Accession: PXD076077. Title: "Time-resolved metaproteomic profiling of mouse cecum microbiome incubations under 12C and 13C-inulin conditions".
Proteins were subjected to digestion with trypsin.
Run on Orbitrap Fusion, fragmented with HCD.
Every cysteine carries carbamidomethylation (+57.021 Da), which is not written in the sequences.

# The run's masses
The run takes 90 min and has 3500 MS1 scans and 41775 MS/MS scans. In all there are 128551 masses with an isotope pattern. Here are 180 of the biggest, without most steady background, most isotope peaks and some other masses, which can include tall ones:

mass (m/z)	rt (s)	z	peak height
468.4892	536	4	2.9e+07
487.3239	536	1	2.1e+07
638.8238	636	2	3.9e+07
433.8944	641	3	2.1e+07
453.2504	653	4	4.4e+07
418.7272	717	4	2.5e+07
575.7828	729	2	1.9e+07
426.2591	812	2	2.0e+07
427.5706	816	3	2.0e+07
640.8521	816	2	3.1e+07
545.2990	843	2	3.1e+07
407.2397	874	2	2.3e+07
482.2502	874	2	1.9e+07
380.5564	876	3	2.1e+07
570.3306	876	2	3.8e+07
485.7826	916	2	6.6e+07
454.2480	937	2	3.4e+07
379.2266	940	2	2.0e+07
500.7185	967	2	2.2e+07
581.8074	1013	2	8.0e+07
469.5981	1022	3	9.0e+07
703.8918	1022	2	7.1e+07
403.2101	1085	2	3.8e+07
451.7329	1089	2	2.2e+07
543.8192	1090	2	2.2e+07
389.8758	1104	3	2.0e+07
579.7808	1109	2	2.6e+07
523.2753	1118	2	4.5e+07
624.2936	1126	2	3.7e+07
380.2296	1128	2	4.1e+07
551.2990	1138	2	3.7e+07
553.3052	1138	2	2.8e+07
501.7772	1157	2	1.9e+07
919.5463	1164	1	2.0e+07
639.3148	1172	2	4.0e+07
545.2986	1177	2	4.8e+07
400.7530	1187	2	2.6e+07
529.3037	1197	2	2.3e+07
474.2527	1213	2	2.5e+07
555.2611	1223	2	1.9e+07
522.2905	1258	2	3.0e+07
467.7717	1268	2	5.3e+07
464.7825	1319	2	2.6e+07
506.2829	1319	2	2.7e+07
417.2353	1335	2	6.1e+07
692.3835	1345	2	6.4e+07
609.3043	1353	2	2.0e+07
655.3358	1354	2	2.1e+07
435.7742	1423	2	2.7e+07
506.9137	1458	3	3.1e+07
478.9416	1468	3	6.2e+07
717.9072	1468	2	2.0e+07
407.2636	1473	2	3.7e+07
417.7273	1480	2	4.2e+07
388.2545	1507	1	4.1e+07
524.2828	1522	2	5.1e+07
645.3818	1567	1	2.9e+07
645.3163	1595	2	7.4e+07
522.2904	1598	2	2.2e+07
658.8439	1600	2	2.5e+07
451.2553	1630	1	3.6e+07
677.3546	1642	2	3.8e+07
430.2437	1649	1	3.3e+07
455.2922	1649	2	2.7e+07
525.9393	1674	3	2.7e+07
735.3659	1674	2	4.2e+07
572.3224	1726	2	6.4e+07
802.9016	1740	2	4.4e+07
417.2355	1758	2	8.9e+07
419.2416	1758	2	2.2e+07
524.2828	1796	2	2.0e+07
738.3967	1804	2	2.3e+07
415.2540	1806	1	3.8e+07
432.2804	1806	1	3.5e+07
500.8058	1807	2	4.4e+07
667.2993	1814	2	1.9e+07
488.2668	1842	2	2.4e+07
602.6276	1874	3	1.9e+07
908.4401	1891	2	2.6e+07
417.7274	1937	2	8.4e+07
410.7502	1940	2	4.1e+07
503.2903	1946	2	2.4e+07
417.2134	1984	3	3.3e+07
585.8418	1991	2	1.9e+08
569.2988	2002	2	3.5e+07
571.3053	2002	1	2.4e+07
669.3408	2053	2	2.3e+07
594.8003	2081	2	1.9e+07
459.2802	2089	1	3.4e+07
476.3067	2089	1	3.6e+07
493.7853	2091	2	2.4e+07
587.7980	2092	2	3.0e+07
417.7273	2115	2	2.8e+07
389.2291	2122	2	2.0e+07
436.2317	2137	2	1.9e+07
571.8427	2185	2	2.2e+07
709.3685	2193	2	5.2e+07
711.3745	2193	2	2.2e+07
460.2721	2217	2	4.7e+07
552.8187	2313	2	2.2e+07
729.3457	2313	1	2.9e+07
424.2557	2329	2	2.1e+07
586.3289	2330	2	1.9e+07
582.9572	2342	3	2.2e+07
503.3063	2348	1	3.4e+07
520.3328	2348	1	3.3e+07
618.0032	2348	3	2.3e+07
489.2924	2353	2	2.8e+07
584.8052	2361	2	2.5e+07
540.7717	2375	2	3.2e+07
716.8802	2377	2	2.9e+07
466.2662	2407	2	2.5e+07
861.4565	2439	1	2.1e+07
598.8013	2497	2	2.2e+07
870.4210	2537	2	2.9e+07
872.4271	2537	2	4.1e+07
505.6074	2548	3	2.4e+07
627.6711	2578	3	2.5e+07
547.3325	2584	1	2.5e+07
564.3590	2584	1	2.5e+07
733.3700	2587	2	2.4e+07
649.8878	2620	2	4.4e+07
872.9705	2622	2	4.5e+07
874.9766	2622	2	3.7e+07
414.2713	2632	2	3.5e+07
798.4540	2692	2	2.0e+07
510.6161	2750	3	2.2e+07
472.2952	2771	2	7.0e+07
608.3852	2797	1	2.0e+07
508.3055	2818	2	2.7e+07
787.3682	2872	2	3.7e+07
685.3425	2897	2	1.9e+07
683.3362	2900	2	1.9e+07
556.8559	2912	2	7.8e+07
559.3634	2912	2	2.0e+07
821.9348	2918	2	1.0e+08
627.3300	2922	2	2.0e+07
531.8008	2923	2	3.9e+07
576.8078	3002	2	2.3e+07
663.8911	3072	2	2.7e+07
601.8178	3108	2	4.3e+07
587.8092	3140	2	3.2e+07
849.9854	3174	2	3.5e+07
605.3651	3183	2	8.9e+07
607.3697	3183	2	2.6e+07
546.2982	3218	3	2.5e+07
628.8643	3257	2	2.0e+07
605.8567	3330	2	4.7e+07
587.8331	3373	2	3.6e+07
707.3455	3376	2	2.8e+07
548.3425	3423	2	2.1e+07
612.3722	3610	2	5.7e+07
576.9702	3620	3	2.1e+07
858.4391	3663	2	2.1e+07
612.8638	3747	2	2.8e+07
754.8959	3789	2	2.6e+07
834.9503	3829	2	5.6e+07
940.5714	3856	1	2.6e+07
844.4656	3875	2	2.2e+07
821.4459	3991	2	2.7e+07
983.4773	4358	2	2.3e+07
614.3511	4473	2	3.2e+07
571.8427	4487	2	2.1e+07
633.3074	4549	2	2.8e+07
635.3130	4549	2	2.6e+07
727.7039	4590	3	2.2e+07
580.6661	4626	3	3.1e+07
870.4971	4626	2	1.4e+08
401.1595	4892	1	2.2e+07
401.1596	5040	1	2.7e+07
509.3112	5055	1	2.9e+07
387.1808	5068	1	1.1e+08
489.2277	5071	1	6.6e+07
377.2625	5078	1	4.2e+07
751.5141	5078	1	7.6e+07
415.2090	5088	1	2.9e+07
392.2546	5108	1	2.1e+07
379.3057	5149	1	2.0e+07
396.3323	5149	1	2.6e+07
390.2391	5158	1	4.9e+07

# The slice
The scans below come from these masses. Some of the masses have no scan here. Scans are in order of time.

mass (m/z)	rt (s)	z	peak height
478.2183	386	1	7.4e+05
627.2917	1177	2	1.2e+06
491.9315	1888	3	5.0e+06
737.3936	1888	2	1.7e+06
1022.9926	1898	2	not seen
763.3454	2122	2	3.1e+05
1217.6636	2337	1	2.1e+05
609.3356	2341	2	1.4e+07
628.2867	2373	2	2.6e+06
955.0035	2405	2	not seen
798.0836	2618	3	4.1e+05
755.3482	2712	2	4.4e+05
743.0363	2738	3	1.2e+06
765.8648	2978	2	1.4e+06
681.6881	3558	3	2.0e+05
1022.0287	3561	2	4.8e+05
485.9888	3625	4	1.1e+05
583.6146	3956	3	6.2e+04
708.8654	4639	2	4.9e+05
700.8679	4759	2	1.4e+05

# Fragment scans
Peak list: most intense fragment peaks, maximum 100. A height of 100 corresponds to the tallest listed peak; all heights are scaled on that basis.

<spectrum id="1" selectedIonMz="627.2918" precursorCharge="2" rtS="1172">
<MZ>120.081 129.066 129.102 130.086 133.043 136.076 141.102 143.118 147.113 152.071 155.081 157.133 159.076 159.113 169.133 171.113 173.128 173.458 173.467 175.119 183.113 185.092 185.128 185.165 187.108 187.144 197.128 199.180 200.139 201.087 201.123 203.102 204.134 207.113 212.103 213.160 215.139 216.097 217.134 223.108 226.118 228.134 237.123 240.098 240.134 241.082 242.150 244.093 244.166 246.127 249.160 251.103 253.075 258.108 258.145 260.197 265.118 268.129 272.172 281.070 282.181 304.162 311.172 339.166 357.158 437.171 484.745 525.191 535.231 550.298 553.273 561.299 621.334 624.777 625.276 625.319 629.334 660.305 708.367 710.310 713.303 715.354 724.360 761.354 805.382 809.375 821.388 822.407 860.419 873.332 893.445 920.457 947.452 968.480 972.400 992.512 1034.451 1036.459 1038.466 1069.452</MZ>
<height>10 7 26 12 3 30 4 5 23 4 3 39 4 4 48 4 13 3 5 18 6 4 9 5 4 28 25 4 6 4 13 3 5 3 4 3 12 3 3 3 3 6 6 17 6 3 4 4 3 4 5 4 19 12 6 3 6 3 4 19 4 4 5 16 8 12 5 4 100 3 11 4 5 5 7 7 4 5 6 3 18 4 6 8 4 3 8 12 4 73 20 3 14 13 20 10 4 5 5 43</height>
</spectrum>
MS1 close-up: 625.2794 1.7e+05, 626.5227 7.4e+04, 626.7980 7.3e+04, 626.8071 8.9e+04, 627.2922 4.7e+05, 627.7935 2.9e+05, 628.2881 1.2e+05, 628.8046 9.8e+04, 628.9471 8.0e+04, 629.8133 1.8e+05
Best match: AIPVCCGSAYR [0.99]
Annotation: 175.119 [y1 +R] | 553.273 [y5] | 713.303 [y6 +C] | 357.158 [y6^2] | 873.332 [y7 +C] | 437.171 [y7^2] | 972.400 [y8 +V] | 1069.452 [y9 +P] | 535.231 [y9^2] | 185.128 [b2 +AI] | 282.181 [b3 +P] | 157.133 [a2] | 216.097 [int. GSA] | 133.043 [Imm-C(cam)] | 136.076 [Imm-Y]

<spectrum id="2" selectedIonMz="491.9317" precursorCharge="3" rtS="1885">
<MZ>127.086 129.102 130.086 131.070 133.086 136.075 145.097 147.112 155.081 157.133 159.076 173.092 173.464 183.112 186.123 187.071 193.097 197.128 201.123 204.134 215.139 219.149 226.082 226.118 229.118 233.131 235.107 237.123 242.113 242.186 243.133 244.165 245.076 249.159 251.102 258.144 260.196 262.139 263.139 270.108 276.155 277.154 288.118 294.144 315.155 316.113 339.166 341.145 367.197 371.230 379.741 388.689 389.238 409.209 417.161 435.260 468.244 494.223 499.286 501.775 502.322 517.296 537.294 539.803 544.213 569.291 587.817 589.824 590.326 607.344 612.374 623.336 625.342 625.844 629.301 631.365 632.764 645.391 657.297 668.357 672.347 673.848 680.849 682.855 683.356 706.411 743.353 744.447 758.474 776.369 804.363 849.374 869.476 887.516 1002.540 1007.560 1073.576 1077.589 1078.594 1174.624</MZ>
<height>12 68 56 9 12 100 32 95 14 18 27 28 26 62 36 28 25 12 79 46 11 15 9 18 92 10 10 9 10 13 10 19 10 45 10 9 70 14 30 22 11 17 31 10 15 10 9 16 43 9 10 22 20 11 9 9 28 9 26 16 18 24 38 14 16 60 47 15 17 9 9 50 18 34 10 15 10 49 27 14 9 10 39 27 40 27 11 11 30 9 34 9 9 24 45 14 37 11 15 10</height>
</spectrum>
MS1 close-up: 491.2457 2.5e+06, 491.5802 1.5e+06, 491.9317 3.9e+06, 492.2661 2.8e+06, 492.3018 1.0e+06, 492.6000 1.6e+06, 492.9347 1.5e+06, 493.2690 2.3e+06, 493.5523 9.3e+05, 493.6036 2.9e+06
Best match: LDATADEIKQEIK [0.99]
Annotation: 147.112 [y1 +K] | 260.196 [y2 +I] | 389.238 [y3 +E] | 517.296 [y4 +Q] | 645.391 [y5 +K] | 758.474 [y6 +I] | 379.741 [y6^2] | 887.516 [y7 +E] | 1002.540 [y8 +D] | 501.775 [y8^2] | 1073.576 [y9 +A] | 537.294 [y9^2] | 1174.624 [y10 +T] | 587.817 [y10^2] | 623.336 [y11^2 +A] | 680.849 [y12^2 +D] | 229.118 [b2 +LD] | 129.102 [y1-H2O] | 130.086 [y1-NH3] | 242.186 [y2-H2O] | 371.230 [y3-H2O] | 499.286 [y4-H2O] | 435.260 [y7-H2O^2] | 201.123 [a2] | 270.108 [int. DAT-H2O] | 288.118 [int. DAT] | 316.113 [int. ADE] | 417.161 [int. TADE]
Probably co-isolated: GYEHGIFVTTYGK (3+, m/z 491.25): 204.134 [y2] | 367.197 [y3] | 468.244 [y4] | 544.213 [b5] | 569.291 [y5] | 657.297 [b6] | 668.357 [y6] | 804.363 [b7]

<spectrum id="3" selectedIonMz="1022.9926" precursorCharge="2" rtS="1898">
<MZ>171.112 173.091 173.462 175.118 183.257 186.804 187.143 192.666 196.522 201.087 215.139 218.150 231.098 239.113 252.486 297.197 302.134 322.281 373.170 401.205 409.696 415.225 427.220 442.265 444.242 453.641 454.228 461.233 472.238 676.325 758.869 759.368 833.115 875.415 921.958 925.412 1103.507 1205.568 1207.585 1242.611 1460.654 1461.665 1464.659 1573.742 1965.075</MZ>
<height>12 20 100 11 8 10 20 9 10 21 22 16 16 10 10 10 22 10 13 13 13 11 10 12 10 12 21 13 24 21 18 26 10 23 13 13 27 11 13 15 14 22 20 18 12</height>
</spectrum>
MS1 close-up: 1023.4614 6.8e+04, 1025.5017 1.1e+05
Best match: VATEAIDEINNAQTNNEAK [0.99]
Annotation: 218.150 [y2 +AK] | 461.233 [y4 +NE] | 676.325 [y6 +TN] | 875.415 [y8 +AQ] | 1103.507 [y10 +NN] | 1460.654 [y13 +DEI] | 1573.742 [y14 +I] | 171.112 [b2 +VA] | 401.205 [b4 +TE] | 472.238 [b5 +A] | 454.228 [b5-H2O] | 444.242 [a5] | 302.134 [int. ATE] | 373.170 [int. ATEA] | 1461.665 [y13 13C]

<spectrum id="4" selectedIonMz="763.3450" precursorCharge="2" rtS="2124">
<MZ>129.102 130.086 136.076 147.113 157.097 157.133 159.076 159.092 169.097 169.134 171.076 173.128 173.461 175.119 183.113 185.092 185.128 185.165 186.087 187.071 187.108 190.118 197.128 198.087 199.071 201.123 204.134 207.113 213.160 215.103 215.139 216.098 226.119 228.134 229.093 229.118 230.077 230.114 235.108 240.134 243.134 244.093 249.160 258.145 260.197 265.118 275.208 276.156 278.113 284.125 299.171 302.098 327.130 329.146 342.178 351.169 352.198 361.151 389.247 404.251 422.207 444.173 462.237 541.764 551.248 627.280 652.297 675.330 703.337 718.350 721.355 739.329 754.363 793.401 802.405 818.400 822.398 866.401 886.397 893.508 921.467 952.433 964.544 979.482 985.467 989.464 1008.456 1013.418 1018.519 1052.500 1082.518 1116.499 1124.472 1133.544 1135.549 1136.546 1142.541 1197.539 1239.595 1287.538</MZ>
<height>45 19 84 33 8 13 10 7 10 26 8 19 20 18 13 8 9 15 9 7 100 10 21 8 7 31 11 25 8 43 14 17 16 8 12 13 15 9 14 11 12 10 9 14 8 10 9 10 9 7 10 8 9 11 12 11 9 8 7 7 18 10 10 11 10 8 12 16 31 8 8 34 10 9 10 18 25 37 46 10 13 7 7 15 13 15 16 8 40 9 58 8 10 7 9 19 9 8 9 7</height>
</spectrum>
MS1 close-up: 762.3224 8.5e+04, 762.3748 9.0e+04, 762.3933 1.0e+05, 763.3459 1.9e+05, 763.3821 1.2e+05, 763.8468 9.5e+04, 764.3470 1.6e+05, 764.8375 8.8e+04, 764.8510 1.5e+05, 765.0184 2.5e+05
Best match: DVNDPVFSTEAM[+15.9949]GK [0.99]
Annotation: 147.113 [y1 +K] | 204.134 [y2 +G] | 351.169 [y3 +M[+15.9949]] | 422.207 [y4 +A] | 551.248 [y5 +E] | 652.297 [y6 +T] | 739.329 [y7 +S] | 886.397 [y8 +F] | 985.467 [y9 +V] | 1082.518 [y10 +P] | 541.764 [y10^2] | 1197.539 [y11 +D] | 215.103 [b2 +DV] | 329.146 [b3 +N] | 444.173 [b4 +D] | 129.102 [y1-H2O] | 130.086 [y1-NH3] | 675.330 [y7-CH4SO] | 822.398 [y8-CH4SO] | 921.467 [y9-CH4SO] | 1018.519 [y10-CH4SO] | 1133.544 [y11-CH4SO] | 187.108 [a2] | 327.130 [int. NDP]

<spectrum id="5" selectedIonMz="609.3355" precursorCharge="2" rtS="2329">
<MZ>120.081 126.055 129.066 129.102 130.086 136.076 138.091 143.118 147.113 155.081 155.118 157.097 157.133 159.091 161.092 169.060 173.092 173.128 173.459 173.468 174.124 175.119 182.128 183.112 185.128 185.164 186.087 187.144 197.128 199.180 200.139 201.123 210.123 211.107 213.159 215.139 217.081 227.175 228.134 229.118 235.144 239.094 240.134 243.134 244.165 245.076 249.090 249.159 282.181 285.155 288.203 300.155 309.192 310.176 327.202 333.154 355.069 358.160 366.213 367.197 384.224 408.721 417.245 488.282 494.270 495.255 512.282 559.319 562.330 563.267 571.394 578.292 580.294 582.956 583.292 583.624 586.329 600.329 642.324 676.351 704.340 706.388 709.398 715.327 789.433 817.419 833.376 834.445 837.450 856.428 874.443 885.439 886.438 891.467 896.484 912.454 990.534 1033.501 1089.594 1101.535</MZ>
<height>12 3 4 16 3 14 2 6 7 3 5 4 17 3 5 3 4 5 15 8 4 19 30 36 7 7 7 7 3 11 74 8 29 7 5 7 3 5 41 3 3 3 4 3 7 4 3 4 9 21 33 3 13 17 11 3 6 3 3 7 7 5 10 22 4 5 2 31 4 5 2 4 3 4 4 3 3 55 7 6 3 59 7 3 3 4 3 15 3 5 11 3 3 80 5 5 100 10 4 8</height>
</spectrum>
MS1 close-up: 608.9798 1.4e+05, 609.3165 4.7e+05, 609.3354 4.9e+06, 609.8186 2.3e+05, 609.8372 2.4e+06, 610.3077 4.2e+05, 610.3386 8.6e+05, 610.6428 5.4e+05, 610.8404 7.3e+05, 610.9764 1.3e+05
Best match: QVVGQFAAEIR [0.99]
Annotation: 175.119 [y1 +R] | 288.203 [y2 +I] | 417.245 [y3 +E] | 488.282 [y4 +A] | 559.319 [y5 +A] | 706.388 [y6 +F] | 834.445 [y7 +Q] | 891.467 [y8 +G] | 990.534 [y9 +V] | 1089.594 [y10 +V] | 228.134 [b2 +QV] | 327.202 [b3 +V] | 384.224 [b4 +G] | 512.282 [b5 +Q] | 817.419 [y7-NH3] | 408.721 [y7-H2O^2] | 874.443 [y8-NH3] | 210.123 [b2-H2O] | 211.107 [b2-NH3] | 309.192 [b3-H2O] | 310.176 [b3-NH3] | 366.213 [b4-H2O] | 367.197 [b4-NH3] | 494.270 [b5-H2O] | 495.255 [b5-NH3] | 642.324 [b6-NH3] | 912.454 [b9-H2O] | 200.139 [a2] | 600.329 [parent-H2O^2] | 129.102 [int. VG-CO] | 157.097 [int. VG] | 186.087 [int. GQ] | 215.139 [int. EI-CO] | 243.134 [int. EI] | 285.155 [int. VGQ] | 333.154 [int. GQF] | 120.081 [Imm-F]

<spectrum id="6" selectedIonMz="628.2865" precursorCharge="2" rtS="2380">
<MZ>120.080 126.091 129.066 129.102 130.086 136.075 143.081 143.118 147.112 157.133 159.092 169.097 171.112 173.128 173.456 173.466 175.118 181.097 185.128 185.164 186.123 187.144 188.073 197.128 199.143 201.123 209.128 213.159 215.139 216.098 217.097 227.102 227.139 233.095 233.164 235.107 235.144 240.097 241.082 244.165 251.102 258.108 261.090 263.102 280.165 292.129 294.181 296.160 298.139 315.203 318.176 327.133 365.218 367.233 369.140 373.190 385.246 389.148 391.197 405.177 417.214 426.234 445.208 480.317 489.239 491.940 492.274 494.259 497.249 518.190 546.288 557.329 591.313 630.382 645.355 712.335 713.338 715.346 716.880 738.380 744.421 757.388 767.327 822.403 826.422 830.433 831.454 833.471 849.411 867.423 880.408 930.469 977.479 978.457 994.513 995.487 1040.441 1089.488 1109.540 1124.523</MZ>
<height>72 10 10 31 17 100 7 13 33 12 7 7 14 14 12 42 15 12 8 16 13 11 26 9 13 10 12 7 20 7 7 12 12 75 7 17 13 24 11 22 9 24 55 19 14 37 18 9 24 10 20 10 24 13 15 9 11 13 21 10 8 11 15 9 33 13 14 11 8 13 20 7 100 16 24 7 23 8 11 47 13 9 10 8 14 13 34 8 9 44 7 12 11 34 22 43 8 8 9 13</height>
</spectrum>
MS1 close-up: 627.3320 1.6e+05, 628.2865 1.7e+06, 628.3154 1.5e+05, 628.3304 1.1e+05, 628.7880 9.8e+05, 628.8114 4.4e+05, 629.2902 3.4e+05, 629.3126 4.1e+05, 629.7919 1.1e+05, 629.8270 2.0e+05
Best match: MEQEFPEAFK [0.99]
Annotation: 147.112 [y1 +K] | 294.181 [y2 +F] | 365.218 [y3 +A] | 494.259 [y4 +E] | 591.313 [y5 +P] | 296.160 [y5^2] | 738.380 [y6 +F] | 867.423 [y7 +E] | 995.487 [y8 +Q] | 1124.523 [y9 +E] | 261.090 [b2 +ME] | 389.148 [b3 +Q] | 518.190 [b4 +E] | 129.102 [y1-H2O] | 130.086 [y1-NH3] | 849.411 [y7-H2O] | 977.479 [y8-H2O] | 978.457 [y8-NH3] | 489.239 [y8-H2O^2] | 233.095 [a2] | 298.139 [int. PEA] | 405.177 [int. QEF] | 445.208 [int. FPEA] | 120.080 [Imm-F]
Probably co-isolated: FDYSVVEVNGK (2+, m/z 628.81): 263.102 [b2] | 318.176 [y3] | 546.288 [y5] | 645.355 [y6] | 744.421 [y7] | 831.454 [y8] | 994.513 [y9] | 1109.540 [y10]

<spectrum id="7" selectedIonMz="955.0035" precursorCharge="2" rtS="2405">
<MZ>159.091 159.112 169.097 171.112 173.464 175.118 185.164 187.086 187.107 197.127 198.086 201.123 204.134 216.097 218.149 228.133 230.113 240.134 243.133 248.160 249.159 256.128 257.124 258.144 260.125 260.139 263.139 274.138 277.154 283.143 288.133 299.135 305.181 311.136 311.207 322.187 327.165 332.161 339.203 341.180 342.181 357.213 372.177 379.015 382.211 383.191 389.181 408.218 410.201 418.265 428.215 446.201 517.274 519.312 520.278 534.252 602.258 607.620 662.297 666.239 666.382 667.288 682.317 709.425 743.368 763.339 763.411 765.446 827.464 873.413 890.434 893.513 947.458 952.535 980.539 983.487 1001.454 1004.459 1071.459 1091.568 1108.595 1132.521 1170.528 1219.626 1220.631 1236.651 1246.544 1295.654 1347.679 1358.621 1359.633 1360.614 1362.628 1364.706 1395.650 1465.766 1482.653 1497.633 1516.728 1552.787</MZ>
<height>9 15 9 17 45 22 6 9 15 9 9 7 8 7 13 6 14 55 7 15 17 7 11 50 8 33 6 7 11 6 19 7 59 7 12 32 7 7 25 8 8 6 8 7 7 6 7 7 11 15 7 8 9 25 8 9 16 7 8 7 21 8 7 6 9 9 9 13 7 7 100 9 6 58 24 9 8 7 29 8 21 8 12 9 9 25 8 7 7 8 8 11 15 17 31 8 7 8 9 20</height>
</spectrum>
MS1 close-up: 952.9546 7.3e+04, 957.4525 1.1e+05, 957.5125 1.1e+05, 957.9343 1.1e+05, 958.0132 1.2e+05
Best match: AVSVSTQQQSQVFTISAK [0.99]
Annotation: 218.149 [y2 +AK] | 305.181 [y3 +S] | 418.265 [y4 +I] | 519.312 [y5 +T] | 666.382 [y6 +F] | 765.446 [y7 +V] | 893.513 [y8 +Q] | 980.539 [y9 +S] | 1108.595 [y10 +Q] | 1236.651 [y11 +Q] | 1364.706 [y12 +Q] | 1465.766 [y13 +T] | 1552.787 [y14 +S] | 171.112 [b2 +AV] | 258.144 [b3 +S] | 357.213 [b4 +V] | 201.123 [y2-NH3] | 1091.568 [y10-NH3] | 1219.626 [y11-NH3] | 1347.679 [y12-NH3] | 240.134 [b3-H2O] | 339.203 [b4-H2O] | 256.128 [int. SVS-H2O] | 274.138 [int. SVS] | 1220.631 [y11-NH3 13C]

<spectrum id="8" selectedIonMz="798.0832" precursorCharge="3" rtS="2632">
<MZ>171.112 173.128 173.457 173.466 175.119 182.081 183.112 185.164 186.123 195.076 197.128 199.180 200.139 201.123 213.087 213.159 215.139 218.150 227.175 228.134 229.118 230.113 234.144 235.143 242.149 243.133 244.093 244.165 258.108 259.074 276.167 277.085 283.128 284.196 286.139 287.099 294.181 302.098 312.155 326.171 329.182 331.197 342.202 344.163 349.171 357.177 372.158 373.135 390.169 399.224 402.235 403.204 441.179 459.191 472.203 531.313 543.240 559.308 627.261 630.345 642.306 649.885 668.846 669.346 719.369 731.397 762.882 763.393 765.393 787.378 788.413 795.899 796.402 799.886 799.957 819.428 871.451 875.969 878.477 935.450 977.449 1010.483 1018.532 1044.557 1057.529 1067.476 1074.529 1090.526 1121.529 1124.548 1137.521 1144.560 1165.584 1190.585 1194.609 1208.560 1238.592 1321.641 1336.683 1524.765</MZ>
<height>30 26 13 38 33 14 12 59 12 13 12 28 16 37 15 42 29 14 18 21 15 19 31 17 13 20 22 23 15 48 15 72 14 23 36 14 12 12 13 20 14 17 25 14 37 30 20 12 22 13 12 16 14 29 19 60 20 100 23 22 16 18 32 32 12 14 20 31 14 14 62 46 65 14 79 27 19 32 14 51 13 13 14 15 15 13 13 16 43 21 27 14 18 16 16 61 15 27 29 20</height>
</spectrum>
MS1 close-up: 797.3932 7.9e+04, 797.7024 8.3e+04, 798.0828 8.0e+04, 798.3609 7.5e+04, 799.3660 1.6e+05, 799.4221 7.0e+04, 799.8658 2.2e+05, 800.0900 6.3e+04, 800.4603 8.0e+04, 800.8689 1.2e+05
Best match: VADADAVLISTPEQQHSVPSSLK [0.99]
Annotation: 531.313 [y5] | 1336.683 [y12] | 668.846 [y12^2] | 719.369 [y13^2 +T] | 1524.765 [y14 +S] | 762.882 [y14^2] | 819.428 [y15^2 +I] | 875.969 [y16^2 +L] | 1018.532 [y19^2 +DAV] | 171.112 [b2 +VA] | 286.139 [b3 +D] | 357.177 [b4 +A] | 472.203 [b5 +D] | 543.240 [b6 +A] | 642.306 [b7 +V] | 329.182 [a4] | 669.346 [y12^2 13C]

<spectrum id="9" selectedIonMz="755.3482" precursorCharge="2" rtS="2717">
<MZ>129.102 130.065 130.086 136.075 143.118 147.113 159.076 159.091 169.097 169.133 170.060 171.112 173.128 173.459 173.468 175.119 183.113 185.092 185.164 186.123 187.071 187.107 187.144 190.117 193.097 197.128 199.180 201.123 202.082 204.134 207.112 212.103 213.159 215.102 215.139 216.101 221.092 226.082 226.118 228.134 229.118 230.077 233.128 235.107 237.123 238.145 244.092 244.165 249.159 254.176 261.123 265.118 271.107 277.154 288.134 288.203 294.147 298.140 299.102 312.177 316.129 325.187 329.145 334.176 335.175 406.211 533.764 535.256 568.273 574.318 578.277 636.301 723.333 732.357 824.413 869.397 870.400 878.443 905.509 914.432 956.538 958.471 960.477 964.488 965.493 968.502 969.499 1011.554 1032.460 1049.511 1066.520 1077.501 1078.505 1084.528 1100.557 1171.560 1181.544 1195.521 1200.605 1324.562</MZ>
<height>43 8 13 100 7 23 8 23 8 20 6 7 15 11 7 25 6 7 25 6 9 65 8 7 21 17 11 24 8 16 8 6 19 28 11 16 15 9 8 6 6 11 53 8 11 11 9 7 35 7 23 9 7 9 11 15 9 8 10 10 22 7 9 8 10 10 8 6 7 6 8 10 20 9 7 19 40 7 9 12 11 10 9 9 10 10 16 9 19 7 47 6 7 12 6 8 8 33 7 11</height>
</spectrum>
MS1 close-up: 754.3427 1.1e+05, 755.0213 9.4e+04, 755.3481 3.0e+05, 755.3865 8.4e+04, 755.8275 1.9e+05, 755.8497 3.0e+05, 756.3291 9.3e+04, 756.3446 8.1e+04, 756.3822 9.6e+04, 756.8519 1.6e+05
Against scan 4, this peptide measures about 15.99 Da lighter. Shared peaks include that scan's b2, b3, y1 and y2. Moved by the same mass: scan 4's y3 to 335.175, y4 to 406.211, y5 to 535.256, y6 to 636.301, y7 to 723.333.
Best match: DVNDPVFSTEAMGK [0.99]
Annotation: 147.113 [y1 +K] | 204.134 [y2 +G] | 335.175 [y3 +M] | 406.211 [y4 +A] | 535.256 [y5 +E] | 636.301 [y6 +T] | 723.333 [y7 +S] | 870.400 [y8 +F] | 1066.520 [y10 +PV] | 533.764 [y10^2] | 1181.544 [y11 +D] | 215.102 [b2 +DV] | 329.145 [b3 +N] | 129.102 [y1-H2O] | 130.086 [y1-NH3] | 186.123 [y2-H2O] | 187.107 [a2] | 334.176 [int. VFS]

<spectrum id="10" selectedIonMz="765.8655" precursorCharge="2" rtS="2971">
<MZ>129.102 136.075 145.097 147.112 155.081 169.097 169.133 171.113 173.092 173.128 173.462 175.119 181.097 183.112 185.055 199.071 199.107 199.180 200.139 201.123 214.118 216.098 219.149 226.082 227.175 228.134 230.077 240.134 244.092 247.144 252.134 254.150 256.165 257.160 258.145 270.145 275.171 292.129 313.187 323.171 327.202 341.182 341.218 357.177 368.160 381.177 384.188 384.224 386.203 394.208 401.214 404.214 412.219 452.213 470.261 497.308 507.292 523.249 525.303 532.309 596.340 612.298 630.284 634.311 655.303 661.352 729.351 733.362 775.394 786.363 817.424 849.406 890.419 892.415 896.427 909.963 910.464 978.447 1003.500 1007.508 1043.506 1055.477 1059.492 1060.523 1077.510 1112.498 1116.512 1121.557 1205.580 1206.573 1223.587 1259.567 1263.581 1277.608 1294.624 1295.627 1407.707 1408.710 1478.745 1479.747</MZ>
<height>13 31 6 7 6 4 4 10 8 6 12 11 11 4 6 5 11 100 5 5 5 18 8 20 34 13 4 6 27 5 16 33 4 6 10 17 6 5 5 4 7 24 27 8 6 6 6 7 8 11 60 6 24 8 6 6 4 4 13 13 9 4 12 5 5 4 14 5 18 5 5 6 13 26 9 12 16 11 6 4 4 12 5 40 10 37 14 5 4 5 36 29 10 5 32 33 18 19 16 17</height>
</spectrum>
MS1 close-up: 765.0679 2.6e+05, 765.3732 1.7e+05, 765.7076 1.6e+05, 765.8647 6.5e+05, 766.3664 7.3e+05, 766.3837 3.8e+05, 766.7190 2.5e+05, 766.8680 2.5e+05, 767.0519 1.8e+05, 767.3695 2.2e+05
Best match: ATVFGYYVNDPER [0.99]
Annotation: 175.119 [y1 +R] | 401.214 [y3 +PE] | 630.284 [y5 +ND] | 729.351 [y6 +V] | 892.415 [y7 +Y] | 1055.477 [y8 +Y] | 1112.498 [y9 +G] | 1259.567 [y10 +F] | 173.092 [b2 +AT] | 384.188 [y3-NH3] | 155.081 [b2-H2O] | 254.150 [b3-H2O] | 145.097 [a2] | 368.160 [int. FGY] | 136.075 [Imm-Y]

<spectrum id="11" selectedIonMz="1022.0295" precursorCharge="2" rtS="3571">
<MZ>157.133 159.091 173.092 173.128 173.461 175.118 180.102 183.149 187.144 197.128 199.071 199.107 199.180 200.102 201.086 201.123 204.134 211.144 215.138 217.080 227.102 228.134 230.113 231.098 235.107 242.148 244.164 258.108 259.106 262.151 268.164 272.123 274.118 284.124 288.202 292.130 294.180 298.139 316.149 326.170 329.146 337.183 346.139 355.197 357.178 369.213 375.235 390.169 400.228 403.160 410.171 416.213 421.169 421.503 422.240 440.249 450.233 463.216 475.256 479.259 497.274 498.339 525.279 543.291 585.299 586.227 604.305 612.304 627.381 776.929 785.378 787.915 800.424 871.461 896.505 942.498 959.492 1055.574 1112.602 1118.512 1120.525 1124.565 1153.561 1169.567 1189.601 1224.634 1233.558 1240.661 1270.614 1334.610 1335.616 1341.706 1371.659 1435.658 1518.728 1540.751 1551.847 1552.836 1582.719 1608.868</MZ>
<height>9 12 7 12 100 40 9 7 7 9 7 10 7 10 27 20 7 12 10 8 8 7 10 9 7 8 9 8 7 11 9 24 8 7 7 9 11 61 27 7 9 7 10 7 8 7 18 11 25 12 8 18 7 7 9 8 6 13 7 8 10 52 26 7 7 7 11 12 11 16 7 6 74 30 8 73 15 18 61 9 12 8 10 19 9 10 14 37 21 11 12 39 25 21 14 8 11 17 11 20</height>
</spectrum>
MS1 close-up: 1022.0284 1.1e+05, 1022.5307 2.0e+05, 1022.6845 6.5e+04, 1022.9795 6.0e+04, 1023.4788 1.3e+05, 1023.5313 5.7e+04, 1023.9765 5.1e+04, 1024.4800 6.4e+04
Best match: AEAYGPITQGIAAPVNDLSR [0.99]
Annotation: 175.118 [y1 +R] | 262.151 [y2 +S] | 375.235 [y3 +L] | 604.305 [y5 +ND] | 800.424 [y7 +PV] | 871.461 [y8 +A] | 942.498 [y9 +A] | 1055.574 [y10 +I] | 1112.602 [y11 +G] | 1240.661 [y12 +Q] | 1341.706 [y13 +T] | 1551.847 [y15 +PI] | 1608.868 [y16 +G] | 201.086 [b2 +AE] | 272.123 [b3 +A] | 785.378 [b8-H2O] | 173.092 [a2] | 242.148 [int. GIA] | 268.164 [int. GPI] | 292.130 [int. AYG] | 298.139 [int. DLS-H2O] | 316.149 [int. DLS] | 329.146 [int. VND] | 369.213 [int. GPIT] | 421.169 [int. EAYG] | 440.249 [int. PITQ] | 497.274 [int. PITQG]

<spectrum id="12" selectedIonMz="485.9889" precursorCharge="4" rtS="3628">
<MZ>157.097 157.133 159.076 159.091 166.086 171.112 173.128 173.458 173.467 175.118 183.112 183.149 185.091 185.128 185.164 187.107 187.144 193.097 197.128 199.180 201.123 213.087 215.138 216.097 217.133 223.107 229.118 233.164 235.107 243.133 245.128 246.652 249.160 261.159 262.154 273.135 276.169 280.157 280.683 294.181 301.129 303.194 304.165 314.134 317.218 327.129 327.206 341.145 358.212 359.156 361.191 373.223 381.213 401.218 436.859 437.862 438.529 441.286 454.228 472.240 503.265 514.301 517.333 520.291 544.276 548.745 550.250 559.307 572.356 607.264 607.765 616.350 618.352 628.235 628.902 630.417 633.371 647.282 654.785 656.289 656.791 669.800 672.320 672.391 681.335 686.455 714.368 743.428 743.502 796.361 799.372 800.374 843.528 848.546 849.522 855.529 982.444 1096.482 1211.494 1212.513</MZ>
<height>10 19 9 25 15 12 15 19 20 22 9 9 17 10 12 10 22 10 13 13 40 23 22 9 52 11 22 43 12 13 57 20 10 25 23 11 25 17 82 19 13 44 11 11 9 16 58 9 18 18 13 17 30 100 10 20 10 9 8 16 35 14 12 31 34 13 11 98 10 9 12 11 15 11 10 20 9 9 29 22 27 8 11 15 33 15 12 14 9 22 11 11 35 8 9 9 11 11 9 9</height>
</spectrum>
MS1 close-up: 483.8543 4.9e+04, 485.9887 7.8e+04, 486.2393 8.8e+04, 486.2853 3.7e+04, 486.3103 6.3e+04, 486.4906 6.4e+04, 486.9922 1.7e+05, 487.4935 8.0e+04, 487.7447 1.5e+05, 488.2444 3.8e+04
Best match: FKPFIPDNWDHYSFK [0.99]
Annotation: 294.181 [y2 +FK] | 381.213 [y3 +S] | 544.276 [y4 +Y] | 681.335 [y5 +H] | 796.361 [y6 +D] | 982.444 [y7 +W] | 1096.482 [y8 +N] | 548.745 [y8^2] | 654.785 [y10^2 +PD] | 436.859 [y10^3] | 276.169 [b2 +FK] | 373.223 [b3 +P] | 520.291 [b4 +F] | 633.371 [b5 +I] | 503.265 [b4-NH3] | 616.350 [b5-NH3] | 159.091 [Imm-W]

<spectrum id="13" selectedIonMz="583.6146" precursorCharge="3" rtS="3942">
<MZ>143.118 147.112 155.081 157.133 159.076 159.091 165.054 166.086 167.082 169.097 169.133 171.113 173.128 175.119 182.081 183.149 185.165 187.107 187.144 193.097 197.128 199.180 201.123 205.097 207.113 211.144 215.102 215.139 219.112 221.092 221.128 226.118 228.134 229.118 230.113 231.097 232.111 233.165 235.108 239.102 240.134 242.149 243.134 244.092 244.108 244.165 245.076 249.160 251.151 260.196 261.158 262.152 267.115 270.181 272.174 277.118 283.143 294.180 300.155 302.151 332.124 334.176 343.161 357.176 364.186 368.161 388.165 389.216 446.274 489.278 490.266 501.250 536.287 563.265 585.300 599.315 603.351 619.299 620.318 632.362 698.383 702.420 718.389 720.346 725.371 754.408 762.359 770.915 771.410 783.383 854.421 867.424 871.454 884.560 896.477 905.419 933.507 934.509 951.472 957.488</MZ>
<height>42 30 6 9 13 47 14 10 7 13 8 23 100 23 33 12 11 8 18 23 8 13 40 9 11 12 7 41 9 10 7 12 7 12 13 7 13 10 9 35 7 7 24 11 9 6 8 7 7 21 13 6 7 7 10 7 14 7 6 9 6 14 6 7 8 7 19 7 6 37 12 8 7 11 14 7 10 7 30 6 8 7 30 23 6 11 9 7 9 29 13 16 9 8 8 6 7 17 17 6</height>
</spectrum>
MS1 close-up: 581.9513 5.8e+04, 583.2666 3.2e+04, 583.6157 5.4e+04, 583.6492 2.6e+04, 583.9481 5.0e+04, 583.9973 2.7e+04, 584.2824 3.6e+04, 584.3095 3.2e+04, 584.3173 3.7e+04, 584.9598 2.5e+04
Best match: TVYFGAGWFTETQNK [0.99]
Annotation: 147.112 [y1 +K] | 261.158 [y2 +N] | 389.216 [y3 +Q] | 490.266 [y4 +T] | 619.299 [y5 +E] | 720.346 [y6 +T] | 867.424 [y7 +F] | 201.123 [b2 +TV] | 364.186 [b3 +Y] | 173.128 [a2] | 368.161 [int. YFG] | 159.091 [Imm-W]

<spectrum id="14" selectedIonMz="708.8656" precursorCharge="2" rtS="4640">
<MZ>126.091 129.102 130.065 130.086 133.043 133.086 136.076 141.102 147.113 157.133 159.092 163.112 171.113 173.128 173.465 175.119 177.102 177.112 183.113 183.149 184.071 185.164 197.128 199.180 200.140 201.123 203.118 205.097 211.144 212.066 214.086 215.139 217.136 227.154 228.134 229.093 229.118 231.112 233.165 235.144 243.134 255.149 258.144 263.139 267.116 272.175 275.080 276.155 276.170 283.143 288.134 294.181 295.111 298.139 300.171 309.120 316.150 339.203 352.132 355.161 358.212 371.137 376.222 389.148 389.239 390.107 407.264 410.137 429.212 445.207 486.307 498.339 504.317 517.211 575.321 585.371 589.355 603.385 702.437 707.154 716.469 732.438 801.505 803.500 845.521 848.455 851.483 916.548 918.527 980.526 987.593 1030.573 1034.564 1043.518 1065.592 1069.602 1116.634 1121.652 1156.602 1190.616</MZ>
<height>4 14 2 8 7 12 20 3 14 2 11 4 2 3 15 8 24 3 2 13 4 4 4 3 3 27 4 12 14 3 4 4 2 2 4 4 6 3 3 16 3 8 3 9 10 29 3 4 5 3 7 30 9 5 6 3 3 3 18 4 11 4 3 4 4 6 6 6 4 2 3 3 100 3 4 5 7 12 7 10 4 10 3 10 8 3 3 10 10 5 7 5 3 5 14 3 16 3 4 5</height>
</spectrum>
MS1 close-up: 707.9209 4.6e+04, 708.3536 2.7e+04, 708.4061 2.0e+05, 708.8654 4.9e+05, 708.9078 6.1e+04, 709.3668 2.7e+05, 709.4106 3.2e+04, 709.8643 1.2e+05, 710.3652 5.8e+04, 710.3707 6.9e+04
Best match: GFM[+15.9949]FDSLVPLFK [0.99]
Annotation: 147.113 [y1 +K] | 294.181 [y2 +F] | 407.264 [y3 +L] | 504.317 [y4 +P] | 603.385 [y5 +V] | 716.469 [y6 +L] | 803.500 [y7 +S] | 918.527 [y8 +D] | 1065.592 [y9 +F] | 205.097 [b2 +GF] | 352.132 [b3 +M[+15.9949]] | 129.102 [y1-H2O] | 130.086 [y1-NH3] | 276.170 [y2-H2O] | 486.307 [y4-H2O] | 288.134 [b3-CH4SO] | 177.102 [a2] | 298.139 [int. DSL-H2O] | 316.150 [int. DSL] | 358.212 [int. PLF] | 410.137 [int. M[+15.9949]FD]

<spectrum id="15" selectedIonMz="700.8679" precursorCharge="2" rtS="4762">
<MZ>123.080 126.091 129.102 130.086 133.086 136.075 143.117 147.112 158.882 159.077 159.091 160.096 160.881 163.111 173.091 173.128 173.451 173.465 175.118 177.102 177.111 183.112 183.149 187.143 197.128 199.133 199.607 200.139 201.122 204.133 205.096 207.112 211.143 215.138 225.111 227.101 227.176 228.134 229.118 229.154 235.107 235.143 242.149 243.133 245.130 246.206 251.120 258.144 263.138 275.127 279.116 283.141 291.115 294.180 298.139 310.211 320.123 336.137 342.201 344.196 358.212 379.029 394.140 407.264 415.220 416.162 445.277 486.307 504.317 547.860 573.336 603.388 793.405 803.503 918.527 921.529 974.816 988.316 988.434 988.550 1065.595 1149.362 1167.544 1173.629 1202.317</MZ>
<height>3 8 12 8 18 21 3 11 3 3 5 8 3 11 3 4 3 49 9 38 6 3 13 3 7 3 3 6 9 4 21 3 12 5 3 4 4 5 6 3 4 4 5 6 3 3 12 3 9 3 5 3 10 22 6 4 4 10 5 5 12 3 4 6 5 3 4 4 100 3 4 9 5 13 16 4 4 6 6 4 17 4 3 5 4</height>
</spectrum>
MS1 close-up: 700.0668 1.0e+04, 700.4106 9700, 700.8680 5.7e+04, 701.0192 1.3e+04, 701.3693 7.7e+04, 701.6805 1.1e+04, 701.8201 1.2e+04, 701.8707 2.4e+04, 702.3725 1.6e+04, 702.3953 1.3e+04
Against scan 14, the neutral mass is about 16.00 Da lighter. Recurring here: scan 14's y1, y2, y3, y4, y5, y7, y8 and y9. Shifted by that mass: that scan's b3 to 336.137.
Best match: GFMFDSLVPLFK [0.99]
Annotation: 147.112 [y1 +K] | 294.180 [y2 +F] | 407.264 [y3 +L] | 504.317 [y4 +P] | 603.388 [y5 +V] | 803.503 [y7 +SL] | 918.527 [y8 +D] | 1065.595 [y9 +F] | 205.096 [b2 +GF] | 336.137 [b3 +M] | 129.102 [y1-H2O] | 130.086 [y1-NH3] | 486.307 [y4-H2O] | 177.102 [a2] | 310.211 [int. LVP] | 358.212 [int. PLF] | 394.140 [int. MFD] | 415.220 [int. DSLV]

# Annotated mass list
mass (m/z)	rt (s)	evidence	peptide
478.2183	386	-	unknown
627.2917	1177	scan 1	AIPVCCGSAYR
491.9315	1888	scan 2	LDATADEIKQEIK
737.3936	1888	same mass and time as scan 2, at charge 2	LDATADEIKQEIK
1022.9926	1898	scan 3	VATEAIDEINNAQTNNEAK
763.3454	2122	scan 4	DVNDPVFSTEAM[+15.9949]GK
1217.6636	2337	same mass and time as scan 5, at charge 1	QVVGQFAAEIR
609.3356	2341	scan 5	QVVGQFAAEIR
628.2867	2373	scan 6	MEQEFPEAFK
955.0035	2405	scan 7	AVSVSTQQQSQVFTISAK
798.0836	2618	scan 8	VADADAVLISTPEQQHSVPSSLK
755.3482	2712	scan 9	DVNDPVFSTEAMGK
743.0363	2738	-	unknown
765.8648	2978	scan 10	ATVFGYYVNDPER
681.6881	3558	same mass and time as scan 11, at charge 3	AEAYGPITQGIAAPVNDLSR
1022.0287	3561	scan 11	AEAYGPITQGIAAPVNDLSR
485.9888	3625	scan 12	FKPFIPDNWDHYSFK
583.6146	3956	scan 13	TVYFGAGWFTETQNK
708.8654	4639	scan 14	GFM[+15.9949]FDSLVPLFK
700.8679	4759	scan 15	GFMFDSLVPLFK